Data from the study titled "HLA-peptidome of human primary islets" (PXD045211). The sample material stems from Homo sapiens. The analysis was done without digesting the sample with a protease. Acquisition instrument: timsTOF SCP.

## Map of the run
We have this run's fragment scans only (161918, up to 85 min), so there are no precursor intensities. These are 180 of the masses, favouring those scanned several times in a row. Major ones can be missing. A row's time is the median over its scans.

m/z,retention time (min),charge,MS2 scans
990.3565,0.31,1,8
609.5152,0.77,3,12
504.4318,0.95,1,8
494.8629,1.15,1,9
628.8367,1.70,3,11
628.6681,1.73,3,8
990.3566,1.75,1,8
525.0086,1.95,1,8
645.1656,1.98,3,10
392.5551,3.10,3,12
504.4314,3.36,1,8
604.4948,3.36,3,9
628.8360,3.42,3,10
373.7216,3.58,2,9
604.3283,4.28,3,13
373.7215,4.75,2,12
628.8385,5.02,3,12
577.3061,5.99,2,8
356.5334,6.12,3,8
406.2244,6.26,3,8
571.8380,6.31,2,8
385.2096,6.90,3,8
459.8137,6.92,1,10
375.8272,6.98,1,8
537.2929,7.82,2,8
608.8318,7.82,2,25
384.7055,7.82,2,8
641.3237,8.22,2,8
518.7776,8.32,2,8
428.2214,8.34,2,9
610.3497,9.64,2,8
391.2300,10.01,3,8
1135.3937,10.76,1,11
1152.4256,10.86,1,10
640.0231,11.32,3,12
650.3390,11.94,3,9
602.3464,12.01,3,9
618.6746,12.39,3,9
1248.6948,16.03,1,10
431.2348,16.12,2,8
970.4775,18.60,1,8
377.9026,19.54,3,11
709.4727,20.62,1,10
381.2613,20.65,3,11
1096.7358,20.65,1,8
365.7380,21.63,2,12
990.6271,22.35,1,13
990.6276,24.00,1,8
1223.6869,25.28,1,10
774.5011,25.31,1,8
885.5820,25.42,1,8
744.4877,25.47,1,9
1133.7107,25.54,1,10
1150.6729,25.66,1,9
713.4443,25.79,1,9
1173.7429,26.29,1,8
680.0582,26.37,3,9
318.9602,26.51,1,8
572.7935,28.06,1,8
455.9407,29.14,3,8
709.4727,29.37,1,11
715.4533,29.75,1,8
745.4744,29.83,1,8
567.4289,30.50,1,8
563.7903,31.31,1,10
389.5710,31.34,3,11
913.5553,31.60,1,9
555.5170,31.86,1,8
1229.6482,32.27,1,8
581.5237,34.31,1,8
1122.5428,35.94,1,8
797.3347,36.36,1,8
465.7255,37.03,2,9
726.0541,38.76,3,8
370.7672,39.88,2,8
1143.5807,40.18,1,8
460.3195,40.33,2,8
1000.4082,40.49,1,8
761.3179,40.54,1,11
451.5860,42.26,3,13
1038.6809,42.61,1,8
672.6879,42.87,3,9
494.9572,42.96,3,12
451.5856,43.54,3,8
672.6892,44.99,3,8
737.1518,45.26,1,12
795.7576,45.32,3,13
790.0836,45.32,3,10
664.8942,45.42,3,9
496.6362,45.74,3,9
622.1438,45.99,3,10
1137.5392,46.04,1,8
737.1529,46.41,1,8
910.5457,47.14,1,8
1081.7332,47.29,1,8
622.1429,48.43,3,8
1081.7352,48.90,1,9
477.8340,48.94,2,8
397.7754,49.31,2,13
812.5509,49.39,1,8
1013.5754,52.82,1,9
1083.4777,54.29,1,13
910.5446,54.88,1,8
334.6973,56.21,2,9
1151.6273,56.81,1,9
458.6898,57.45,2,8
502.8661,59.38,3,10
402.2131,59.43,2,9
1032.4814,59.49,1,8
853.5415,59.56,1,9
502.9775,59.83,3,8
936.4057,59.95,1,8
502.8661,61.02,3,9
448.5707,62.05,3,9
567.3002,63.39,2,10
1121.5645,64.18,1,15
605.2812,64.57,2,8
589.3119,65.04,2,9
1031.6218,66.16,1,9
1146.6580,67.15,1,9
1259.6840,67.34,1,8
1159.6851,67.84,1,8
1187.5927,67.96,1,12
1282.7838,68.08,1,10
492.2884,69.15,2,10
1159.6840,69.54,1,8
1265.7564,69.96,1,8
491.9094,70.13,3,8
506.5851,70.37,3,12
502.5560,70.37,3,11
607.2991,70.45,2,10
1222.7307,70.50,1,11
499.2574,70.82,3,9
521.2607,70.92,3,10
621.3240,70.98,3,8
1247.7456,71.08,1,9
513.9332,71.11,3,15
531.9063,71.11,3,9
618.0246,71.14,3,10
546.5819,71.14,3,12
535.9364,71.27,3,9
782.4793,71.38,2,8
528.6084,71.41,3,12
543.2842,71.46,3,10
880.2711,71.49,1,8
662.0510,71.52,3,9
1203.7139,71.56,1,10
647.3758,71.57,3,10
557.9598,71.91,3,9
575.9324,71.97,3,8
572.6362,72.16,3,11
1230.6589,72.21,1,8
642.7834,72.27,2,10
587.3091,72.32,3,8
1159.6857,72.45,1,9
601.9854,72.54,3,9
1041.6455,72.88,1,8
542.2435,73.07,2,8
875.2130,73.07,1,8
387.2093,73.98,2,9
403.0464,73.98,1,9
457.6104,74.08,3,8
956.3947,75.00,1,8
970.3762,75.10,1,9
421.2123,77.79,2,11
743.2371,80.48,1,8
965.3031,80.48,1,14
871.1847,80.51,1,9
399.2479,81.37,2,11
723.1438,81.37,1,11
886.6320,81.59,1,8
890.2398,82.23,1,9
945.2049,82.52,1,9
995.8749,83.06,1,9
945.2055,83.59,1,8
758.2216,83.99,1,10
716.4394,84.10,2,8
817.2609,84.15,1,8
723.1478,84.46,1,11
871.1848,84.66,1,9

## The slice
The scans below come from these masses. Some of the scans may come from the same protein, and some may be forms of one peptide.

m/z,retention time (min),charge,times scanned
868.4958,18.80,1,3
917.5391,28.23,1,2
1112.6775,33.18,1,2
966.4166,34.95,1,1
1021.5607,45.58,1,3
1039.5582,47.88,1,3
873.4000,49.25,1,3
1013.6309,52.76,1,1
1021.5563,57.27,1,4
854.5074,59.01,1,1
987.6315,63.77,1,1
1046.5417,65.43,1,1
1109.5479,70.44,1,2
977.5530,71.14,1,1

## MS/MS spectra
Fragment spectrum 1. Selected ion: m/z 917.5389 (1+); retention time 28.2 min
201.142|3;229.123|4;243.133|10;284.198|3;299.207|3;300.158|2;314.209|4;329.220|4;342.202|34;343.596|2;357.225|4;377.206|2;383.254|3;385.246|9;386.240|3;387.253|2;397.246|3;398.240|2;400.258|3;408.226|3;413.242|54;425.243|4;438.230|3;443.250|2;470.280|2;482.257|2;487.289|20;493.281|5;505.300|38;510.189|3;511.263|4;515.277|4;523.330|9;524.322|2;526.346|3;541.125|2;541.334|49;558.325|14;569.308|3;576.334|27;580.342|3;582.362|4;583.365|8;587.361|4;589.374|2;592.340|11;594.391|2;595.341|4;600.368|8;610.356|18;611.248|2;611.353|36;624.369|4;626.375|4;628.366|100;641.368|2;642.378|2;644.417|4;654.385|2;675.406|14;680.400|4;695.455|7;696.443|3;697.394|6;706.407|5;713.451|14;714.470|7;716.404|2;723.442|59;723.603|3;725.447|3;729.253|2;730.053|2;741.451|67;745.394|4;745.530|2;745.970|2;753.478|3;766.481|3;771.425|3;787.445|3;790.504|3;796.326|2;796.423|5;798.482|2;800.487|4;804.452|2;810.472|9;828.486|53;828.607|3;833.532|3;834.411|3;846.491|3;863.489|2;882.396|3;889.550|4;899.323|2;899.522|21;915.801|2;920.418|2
Labelled peaks: 377.206 y4, 505.300 y5, 576.334 y6, 675.406 y7, 804.452 y8, 243.133 b2, 342.202 b3, 413.242 b4, 541.334 b5, 628.366 b6, 741.451 b7, 828.486 b8, 487.289 y5-H2O, 558.325 y6-H2O, 523.330 b5-H2O, 610.356 b6-H2O, 611.353 b6-NH3, 723.442 b7-H2O, 810.472 b8-H2O, 314.209 a3, 385.246 a4, 600.368 a6, 713.451 a7, 800.487 a8, 899.522 prec-H2O, 229.123 internal EV, 299.207 internal VAK, 300.158 internal EVA, 329.220 internal KSL, 386.240 internal VAKS, 400.258 internal AKSL
Peptide: LEVAKSLSA
Confidence: 99%

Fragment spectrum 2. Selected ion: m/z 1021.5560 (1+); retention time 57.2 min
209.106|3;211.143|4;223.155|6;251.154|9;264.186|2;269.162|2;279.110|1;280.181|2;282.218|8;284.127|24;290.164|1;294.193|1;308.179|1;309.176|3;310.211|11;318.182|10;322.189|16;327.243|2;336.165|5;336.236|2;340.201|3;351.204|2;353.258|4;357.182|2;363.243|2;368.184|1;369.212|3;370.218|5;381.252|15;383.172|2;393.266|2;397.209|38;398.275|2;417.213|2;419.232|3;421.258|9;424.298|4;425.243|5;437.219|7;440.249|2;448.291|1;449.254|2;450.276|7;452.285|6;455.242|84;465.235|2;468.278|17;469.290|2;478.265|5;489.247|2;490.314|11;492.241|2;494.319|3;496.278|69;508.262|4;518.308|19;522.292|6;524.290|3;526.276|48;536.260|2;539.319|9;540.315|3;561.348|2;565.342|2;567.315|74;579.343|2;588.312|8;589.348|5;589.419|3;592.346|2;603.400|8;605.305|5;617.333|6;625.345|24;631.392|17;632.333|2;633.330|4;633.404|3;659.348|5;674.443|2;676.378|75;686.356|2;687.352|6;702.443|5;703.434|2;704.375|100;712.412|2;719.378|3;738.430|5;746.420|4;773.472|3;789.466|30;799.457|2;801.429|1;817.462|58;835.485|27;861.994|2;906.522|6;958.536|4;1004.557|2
Labelled peaks: 318.182 y2, 455.242 y3, 526.276 y4, 625.345 y5, 738.430 y6, 835.485 y7, 906.522 y8, 284.127 b3, 397.209 b4, 496.278 b5, 567.315 b6, 704.375 b7, 817.462 b8, 508.262 y4-H2O, 478.265 b5-H2O, 369.212 a4, 468.278 a5, 539.319 a6, 676.378 a7, 789.466 a8, 209.106 internal AH, 211.143 internal PI, 223.155 internal HL-CO, 251.154 internal HL, 310.211 internal PIV, 322.189 internal AHL, 381.252 internal APIV, 421.258 internal IVAH, 518.308 internal PIVAH, 631.392 internal PIVAHL, 540.315 a6+i
Peptide: DAPIVAHLW
Confidence: 99%

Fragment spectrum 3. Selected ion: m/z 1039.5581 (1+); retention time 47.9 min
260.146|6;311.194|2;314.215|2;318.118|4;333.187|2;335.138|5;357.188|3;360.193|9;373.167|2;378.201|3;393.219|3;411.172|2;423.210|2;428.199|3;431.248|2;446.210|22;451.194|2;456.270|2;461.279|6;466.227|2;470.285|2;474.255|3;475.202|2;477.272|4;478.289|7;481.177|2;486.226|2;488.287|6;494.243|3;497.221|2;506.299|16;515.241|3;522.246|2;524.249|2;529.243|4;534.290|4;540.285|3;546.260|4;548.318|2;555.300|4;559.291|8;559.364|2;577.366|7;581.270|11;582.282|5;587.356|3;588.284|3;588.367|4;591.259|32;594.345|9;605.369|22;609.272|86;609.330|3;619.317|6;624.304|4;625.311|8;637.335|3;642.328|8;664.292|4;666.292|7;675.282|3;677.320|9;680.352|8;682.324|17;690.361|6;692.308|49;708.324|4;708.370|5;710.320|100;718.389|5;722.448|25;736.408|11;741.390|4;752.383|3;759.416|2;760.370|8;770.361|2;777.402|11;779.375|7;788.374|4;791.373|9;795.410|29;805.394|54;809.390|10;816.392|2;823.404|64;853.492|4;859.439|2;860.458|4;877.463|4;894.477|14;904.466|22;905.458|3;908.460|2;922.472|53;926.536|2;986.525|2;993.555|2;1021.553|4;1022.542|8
Labelled peaks: 722.448 y6, 853.492 y7, 446.210 b4, 609.272 b5, 710.320 b6, 823.404 b7, 922.472 b8, 428.199 b4-H2O, 591.259 b5-H2O, 692.308 b6-H2O, 805.394 b7-H2O, 904.466 b8-H2O, 581.270 a5, 682.324 a6, 795.410 a7, 894.477 a8, 260.146 internal MK, 360.193 internal YTI-H2O, 378.201 internal YTI, 393.219 internal KYT, 423.210 internal MKY, 477.272 internal YTIV, 494.243 internal AMKY, 506.299 internal KYTI, 524.249 internal MKYT, 582.282 a5+i, 905.458 b8-H2O+i
Peptide: DAMKYTIVV
Confidence: 99%

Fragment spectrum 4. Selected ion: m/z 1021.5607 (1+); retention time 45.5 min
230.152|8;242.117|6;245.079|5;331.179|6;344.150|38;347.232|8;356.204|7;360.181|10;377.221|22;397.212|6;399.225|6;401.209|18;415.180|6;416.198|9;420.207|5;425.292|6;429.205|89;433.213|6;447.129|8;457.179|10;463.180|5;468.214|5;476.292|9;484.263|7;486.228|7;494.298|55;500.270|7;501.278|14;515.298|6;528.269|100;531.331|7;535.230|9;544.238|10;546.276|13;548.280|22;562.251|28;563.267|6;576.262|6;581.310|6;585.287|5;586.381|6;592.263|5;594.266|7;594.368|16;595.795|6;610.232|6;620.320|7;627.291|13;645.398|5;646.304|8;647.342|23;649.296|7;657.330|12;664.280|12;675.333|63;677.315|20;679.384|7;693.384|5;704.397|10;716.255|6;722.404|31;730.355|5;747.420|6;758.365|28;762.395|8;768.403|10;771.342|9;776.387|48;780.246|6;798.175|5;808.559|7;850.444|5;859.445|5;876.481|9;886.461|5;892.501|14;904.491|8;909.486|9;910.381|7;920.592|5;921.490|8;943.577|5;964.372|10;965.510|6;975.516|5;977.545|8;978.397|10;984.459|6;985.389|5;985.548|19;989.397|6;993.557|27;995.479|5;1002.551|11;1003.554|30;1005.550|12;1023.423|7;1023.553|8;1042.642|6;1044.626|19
Labelled peaks: 347.232 y3, 494.298 y4, 722.404 y6, 429.205 b4, 528.269 b5, 675.333 b6, 776.387 b7, 904.491 b8, 476.292 y4-H2O, 704.397 y6-H2O, 657.330 b6-H2O, 758.365 b7-H2O, 886.461 b8-H2O, 401.209 a4, 500.270 a5, 647.342 a6, 876.481 a8, 1003.554 prec-H2O, 344.150 internal DEV, 377.221 internal FTK
Peptide: ALDEVFTKV
Confidence: 99%

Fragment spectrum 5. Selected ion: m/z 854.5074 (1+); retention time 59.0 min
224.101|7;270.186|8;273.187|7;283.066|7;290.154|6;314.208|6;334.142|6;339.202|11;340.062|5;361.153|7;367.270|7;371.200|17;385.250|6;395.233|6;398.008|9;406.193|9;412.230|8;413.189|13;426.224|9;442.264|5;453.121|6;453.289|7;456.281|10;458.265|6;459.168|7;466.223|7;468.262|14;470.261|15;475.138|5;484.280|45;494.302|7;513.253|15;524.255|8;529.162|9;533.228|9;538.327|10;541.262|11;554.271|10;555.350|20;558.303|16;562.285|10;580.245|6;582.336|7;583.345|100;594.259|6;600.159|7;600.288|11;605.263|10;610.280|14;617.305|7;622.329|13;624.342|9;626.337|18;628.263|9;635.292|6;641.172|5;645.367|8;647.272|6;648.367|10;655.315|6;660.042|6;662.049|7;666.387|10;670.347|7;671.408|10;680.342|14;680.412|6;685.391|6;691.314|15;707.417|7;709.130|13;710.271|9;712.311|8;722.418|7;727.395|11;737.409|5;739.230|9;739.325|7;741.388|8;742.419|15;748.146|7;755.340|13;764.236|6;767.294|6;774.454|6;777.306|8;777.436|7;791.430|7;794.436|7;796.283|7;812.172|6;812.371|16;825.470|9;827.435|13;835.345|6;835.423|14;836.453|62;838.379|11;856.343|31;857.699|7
Labelled peaks: 470.261 y5, 741.388 y8, 385.250 b4, 583.345 b6, 680.412 b7, 737.409 b8, 555.350 a6
Peptide: IASLPTPGV
Confidence: 85%
Other candidates: IADGLPVAV (confidence 5%)
Different peptides fit this precursor.

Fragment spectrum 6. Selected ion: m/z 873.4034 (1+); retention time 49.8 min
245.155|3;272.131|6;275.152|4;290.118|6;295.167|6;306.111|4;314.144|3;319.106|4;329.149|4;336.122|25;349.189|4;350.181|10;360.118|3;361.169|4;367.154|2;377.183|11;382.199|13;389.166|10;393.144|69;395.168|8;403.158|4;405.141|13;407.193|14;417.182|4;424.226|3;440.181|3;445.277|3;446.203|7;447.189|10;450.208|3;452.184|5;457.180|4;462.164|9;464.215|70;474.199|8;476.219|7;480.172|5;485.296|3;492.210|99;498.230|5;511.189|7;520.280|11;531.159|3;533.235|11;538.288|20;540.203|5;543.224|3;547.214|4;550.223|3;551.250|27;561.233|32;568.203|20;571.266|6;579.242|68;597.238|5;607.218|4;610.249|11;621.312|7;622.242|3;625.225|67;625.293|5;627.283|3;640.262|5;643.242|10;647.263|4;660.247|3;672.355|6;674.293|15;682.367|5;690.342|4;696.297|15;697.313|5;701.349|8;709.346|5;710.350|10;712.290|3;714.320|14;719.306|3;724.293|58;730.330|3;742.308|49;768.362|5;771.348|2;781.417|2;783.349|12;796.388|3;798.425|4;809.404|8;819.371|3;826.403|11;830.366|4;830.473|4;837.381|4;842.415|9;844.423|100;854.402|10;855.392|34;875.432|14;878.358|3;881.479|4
Labelled peaks: 295.167 y2, 382.199 y3, 538.288 y5, 701.349 y6, 336.122 b3, 393.144 b4, 492.210 b5, 579.242 b6, 742.308 b7, 520.280 y5-H2O, 474.199 b5-H2O, 561.233 b6-H2O, 724.293 b7-H2O, 464.215 a5, 551.250 a6, 714.320 a7, 855.392 prec-H2O, 377.183 internal GYGV, 407.193 internal YGVS
Peptide: DGYGVSYI
Confidence: 95%

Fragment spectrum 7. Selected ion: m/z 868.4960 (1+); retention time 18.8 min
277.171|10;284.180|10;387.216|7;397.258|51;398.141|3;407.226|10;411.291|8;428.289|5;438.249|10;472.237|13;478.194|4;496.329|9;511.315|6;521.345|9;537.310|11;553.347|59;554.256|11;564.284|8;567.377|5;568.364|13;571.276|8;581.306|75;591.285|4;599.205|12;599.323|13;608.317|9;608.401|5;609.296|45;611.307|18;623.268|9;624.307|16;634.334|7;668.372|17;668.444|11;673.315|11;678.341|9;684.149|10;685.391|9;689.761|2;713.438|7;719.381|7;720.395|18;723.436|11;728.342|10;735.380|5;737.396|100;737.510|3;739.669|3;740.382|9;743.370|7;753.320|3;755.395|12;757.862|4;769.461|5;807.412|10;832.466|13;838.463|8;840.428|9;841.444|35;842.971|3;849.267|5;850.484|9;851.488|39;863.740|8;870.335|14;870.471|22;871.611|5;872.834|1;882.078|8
Labelled peaks: 397.258 y3, 496.329 y4, 553.347 y5, 668.372 y6, 755.395 y7, 472.237 b5, 609.296 b6, 737.396 b7, 591.285 b6-H2O, 719.381 b7-H2O, 581.306 a6, 850.484 prec-H2O, 851.488 prec-NH3
Peptide: LSDGVHKI
Confidence: 99%

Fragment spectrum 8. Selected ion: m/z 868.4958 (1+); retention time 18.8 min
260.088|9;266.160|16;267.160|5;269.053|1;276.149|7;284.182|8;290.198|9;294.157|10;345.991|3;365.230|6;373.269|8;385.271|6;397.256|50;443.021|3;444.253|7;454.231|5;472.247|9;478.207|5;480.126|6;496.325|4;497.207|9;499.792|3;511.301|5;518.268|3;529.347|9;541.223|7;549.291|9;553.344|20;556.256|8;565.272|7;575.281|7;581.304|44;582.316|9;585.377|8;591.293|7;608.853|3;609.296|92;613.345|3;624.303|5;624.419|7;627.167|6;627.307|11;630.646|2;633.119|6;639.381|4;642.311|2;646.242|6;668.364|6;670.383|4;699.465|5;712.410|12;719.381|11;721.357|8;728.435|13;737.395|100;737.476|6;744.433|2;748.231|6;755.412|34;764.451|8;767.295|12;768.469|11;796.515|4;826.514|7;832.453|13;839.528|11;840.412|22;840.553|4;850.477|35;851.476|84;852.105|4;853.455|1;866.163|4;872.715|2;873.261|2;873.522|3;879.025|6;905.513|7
Same precursor as scan 7 and at about the same time. Shared peaks include that scan's b5, b6, b7, y3, y4, y5, y6 and y7.
Labelled peaks: 397.256 y3, 496.325 y4, 553.344 y5, 668.364 y6, 755.412 y7, 472.247 b5, 609.296 b6, 737.395 b7, 454.231 b5-H2O, 591.293 b6-H2O, 719.381 b7-H2O, 444.253 a5, 581.304 a6, 850.477 prec-H2O, 851.476 prec-NH3, 260.088 internal SDG, 266.160 internal HK, 294.157 internal GVH, 365.230 internal VHK, 267.160 internal HK+i, 582.316 a6+i
Peptide: LSDGVHKI
Confidence: 99%

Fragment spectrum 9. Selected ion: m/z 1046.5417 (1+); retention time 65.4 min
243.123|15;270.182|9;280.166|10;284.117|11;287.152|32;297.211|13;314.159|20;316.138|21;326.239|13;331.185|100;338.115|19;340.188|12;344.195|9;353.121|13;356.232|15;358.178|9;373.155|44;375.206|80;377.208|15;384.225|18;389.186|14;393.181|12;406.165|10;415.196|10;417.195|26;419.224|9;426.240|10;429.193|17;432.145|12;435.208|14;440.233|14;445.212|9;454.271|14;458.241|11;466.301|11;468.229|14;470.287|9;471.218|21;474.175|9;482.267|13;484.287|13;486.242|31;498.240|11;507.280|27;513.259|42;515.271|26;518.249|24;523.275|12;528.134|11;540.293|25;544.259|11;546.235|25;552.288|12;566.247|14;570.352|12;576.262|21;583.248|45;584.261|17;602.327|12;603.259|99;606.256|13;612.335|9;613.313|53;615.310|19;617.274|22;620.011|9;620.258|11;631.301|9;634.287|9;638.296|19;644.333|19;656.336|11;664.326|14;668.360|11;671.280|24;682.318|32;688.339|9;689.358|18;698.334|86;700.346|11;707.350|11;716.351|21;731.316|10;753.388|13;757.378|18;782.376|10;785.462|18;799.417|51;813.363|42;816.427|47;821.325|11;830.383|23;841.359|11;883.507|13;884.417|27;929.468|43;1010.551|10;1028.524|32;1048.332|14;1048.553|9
Labelled peaks: 816.427 y7, 417.195 b3, 546.235 b4, 603.259 b5, 716.351 b6, 830.383 b7, 929.468 b8, 484.287 y5-NH3, 612.335 y6-H2O, 613.313 y6-NH3, 799.417 y7-NH3, 698.334 b6-H2O, 813.363 b7-NH3, 518.249 a4, 688.339 a6, 1028.524 prec-H2O, 373.155 internal WEG, 384.225 internal GLNV, 415.196 internal VWE, 486.242 internal WEGL
Peptide: MVWEGLNVV
Confidence: 95%

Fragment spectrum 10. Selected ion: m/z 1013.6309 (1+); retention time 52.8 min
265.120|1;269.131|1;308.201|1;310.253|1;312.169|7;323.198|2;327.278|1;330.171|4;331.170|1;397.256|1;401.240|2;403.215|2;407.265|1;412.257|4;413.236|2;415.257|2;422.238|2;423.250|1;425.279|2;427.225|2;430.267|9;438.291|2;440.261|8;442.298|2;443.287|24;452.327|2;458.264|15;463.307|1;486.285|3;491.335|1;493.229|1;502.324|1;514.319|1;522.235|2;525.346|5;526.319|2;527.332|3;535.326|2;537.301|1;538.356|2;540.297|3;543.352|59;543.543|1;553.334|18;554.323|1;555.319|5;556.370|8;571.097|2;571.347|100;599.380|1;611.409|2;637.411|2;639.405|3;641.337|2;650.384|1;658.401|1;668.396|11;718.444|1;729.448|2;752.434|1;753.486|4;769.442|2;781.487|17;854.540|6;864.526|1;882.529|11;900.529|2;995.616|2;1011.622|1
Labelled peaks: 443.287 y4, 556.370 y5, 458.264 b4, 571.347 b5, 668.396 b6, 781.487 b7, 882.529 b8, 425.279 y4-H2O, 538.356 y5-H2O, 553.334 b5-H2O, 554.323 b5-NH3, 650.384 b6-H2O, 864.526 b8-H2O, 430.267 a4, 543.352 a5, 753.486 a7, 854.540 a8, 995.616 prec-H2O, 330.171 internal LSE, 427.225 internal SEIP, 331.170 internal LSE+i
Peptide: KLSEIPLTL
Confidence: 99%

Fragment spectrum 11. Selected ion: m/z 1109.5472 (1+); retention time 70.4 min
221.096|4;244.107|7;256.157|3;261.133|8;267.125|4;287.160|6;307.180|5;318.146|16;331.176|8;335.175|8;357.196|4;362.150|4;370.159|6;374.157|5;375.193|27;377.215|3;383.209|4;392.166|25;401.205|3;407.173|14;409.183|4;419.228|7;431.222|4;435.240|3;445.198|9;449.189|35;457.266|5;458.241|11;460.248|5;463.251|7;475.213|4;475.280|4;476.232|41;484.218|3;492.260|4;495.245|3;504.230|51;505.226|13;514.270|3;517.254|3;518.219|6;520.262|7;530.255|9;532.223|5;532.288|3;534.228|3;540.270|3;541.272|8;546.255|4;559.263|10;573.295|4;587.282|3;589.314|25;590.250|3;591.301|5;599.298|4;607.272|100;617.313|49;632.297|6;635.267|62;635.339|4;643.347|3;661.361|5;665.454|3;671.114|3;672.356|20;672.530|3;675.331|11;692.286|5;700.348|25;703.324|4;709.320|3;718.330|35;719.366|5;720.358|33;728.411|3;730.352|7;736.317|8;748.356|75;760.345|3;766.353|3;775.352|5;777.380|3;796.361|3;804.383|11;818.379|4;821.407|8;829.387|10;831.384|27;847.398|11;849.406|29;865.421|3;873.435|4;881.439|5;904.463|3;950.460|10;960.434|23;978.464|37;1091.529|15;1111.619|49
Labelled peaks: 475.280 y4, 661.361 y5, 881.439 y7, 392.166 b3, 449.189 b4, 635.267 b5, 748.356 b6, 849.406 b7, 978.464 b8, 457.266 y4-H2O, 643.347 y5-H2O, 730.352 b6-H2O, 831.384 b7-H2O, 960.434 b8-H2O, 607.272 a5, 720.358 a6, 821.407 a7, 950.460 a8, 1091.529 prec-H2O, 318.146 internal PYG, 357.196 internal GWL, 407.173 internal YGW, 458.241 internal GWLT, 504.230 internal PYGW, 520.262 internal YGWL, 617.313 internal PYGWL, 505.226 internal PYGW+i
Peptide: MPYGWLTEI
Confidence: 99%

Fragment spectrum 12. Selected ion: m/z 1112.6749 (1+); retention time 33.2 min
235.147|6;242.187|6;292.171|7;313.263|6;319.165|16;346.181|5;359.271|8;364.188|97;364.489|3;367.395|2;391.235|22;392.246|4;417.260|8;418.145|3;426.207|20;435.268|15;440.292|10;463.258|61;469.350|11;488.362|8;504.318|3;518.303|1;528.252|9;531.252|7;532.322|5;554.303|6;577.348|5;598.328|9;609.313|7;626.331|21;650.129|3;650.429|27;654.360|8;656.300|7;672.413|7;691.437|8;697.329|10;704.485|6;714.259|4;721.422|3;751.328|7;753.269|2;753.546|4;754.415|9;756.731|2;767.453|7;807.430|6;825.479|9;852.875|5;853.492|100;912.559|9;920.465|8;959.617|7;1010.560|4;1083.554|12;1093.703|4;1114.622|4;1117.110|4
Labelled peaks: 359.271 y3, 650.429 y5, 912.559 y7, 364.188 b3, 463.258 b4, 626.331 b5, 754.415 b6, 853.492 b7, 242.187 y2-H2O, 469.350 y4-H2O, 435.268 a4, 598.328 a5, 292.171 internal YK, 391.235 internal VYK, 426.207 internal YVY, 504.318 internal YKVL, 554.303 internal YVYK
Peptide: SIYVYKVLK
Confidence: 99%

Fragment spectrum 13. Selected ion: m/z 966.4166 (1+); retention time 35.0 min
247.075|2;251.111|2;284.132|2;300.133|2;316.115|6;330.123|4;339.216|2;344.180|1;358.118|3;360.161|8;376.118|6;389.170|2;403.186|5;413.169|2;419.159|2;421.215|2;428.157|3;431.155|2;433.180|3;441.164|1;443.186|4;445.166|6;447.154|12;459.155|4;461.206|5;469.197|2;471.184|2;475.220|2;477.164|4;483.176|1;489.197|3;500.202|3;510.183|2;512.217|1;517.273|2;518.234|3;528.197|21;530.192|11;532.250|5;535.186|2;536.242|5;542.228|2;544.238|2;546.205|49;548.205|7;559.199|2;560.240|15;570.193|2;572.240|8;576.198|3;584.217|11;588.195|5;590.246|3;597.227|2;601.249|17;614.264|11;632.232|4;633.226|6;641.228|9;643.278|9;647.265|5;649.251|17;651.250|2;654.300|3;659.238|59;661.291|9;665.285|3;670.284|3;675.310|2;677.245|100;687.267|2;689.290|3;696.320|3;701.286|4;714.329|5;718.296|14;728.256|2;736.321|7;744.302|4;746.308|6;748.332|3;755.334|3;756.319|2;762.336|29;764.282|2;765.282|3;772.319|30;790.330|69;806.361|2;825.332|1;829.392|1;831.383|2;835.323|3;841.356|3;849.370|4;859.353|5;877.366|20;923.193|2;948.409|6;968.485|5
Labelled peaks: 421.215 y4, 536.242 y5, 665.285 y6, 736.321 y7, 546.205 b5, 677.245 b6, 790.330 b7, 877.366 b8, 518.234 y5-H2O, 647.265 y6-H2O, 413.169 b4-H2O, 528.197 b5-H2O, 659.238 b6-H2O, 772.319 b7-H2O, 859.353 b8-H2O, 649.251 a6, 762.336 a7, 849.370 a8, 948.409 prec-H2O, 247.075 internal DM, 316.115 internal AED, 360.161 internal DMI, 376.118 internal EDM, 445.166 internal EAED, 447.154 internal AEDM, 489.197 internal EDMI
Peptide: TEAEDMISA
Confidence: 99%

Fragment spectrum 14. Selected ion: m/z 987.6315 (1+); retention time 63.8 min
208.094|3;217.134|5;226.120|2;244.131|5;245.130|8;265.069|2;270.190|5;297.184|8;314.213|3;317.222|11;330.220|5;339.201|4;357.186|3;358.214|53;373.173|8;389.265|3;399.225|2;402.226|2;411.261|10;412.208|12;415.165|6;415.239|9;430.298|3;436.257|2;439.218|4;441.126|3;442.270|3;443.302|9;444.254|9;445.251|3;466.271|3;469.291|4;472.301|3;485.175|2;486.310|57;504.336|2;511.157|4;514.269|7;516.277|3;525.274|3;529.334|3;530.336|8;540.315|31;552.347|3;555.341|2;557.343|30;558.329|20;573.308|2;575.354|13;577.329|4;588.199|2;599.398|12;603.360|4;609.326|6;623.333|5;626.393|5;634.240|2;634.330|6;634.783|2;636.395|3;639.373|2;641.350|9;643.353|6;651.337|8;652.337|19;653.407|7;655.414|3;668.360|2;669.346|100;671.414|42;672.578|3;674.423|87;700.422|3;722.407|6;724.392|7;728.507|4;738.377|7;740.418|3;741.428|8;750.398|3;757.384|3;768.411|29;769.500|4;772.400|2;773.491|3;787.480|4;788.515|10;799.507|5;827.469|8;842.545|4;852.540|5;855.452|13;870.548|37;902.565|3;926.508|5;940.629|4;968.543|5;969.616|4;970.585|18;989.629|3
Labelled peaks: 317.222 y3, 430.298 y4, 674.423 y6, 314.213 b3, 411.261 b4, 558.329 b5, 671.414 b6, 799.507 b7, 870.548 b8, 540.315 b5-H2O, 653.407 b6-H2O, 852.540 b8-H2O, 530.336 a5, 842.545 a8, 969.616 prec-H2O, 970.585 prec-NH3, 358.214 internal LPF, 486.310 internal PFLK, 557.343 internal PFLKA
Peptide: SLLPFLKAV
Confidence: 99%

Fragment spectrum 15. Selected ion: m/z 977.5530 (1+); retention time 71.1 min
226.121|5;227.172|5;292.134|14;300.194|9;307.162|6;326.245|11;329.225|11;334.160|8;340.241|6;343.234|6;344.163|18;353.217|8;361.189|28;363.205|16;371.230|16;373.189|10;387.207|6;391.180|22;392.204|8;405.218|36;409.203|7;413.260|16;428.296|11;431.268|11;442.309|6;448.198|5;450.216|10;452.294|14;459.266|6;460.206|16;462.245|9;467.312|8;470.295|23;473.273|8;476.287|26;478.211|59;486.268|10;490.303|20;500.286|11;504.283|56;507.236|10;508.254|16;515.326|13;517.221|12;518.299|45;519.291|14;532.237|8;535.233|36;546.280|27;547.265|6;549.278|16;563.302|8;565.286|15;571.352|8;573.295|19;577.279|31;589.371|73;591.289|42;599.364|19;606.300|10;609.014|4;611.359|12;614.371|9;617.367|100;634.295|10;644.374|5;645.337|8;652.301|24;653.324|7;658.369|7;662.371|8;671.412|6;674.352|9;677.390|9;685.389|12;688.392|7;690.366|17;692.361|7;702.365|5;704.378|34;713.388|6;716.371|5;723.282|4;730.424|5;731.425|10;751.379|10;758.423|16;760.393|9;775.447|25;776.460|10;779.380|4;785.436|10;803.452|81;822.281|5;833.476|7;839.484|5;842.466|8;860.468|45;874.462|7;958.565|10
Labelled peaks: 361.189 y3, 508.254 y4, 565.286 y5, 652.301 y6, 751.379 y7, 227.172 b2, 326.245 b3, 470.295 b5, 617.367 b6, 803.452 b7, 860.468 b8, 634.295 y6-H2O, 452.294 b5-H2O, 599.364 b6-H2O, 785.436 b7-H2O, 842.466 b8-H2O, 442.309 a5, 589.371 a6, 775.447 a7, 292.134 internal SGF, 300.194 internal LVS, 391.180 internal GFW, 448.198 internal GFWG, 478.211 internal SGFW, 776.460 a7+i
Peptide: LLVSGFWGV
Confidence: 99%

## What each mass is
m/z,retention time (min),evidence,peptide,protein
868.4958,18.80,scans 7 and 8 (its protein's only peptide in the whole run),LSDGVHKI,FAIM (rests on one peptide)
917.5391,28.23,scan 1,LEVAKSLSA,PEG10
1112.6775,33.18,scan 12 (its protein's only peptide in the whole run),SIYVYKVLK,H2BC11 (or a close relative) (rests on one peptide)
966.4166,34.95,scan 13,TEAEDMISA,BAZ1B
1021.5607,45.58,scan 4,ALDEVFTKV,NENF
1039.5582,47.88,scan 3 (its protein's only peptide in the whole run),DAMKYTIVV,ATP5F1A (rests on one peptide)
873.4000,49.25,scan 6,DGYGVSYI,CPT1A
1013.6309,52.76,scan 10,KLSEIPLTL,BAZ1B
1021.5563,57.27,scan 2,DAPIVAHLW,CPT1A
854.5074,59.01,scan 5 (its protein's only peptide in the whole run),IASLPTPGV,SELP (rests on one peptide)
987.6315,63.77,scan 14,SLLPFLKAV,SF3B1
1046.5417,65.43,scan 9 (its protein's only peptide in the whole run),MVWEGLNVV,NME2P1 (or a close relative) (rests on one peptide)
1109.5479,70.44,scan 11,MPYGWLTEI,ANKH
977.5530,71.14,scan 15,LLVSGFWGV,DHCR7

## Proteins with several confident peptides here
- Scans 2 and 6: 2 peptides of Carnitine O-palmitoyltransferase 1, liver isoform (CPT1A, P50416). These scans cover residues 477-485 and 718-725 of its 773 residues.
- Scans 10 and 13: 2 peptides of Tyrosine-protein kinase BAZ1B (BAZ1B, Q9UIG0). These scans cover residues 677-685 and 833-841 of its 1483 residues.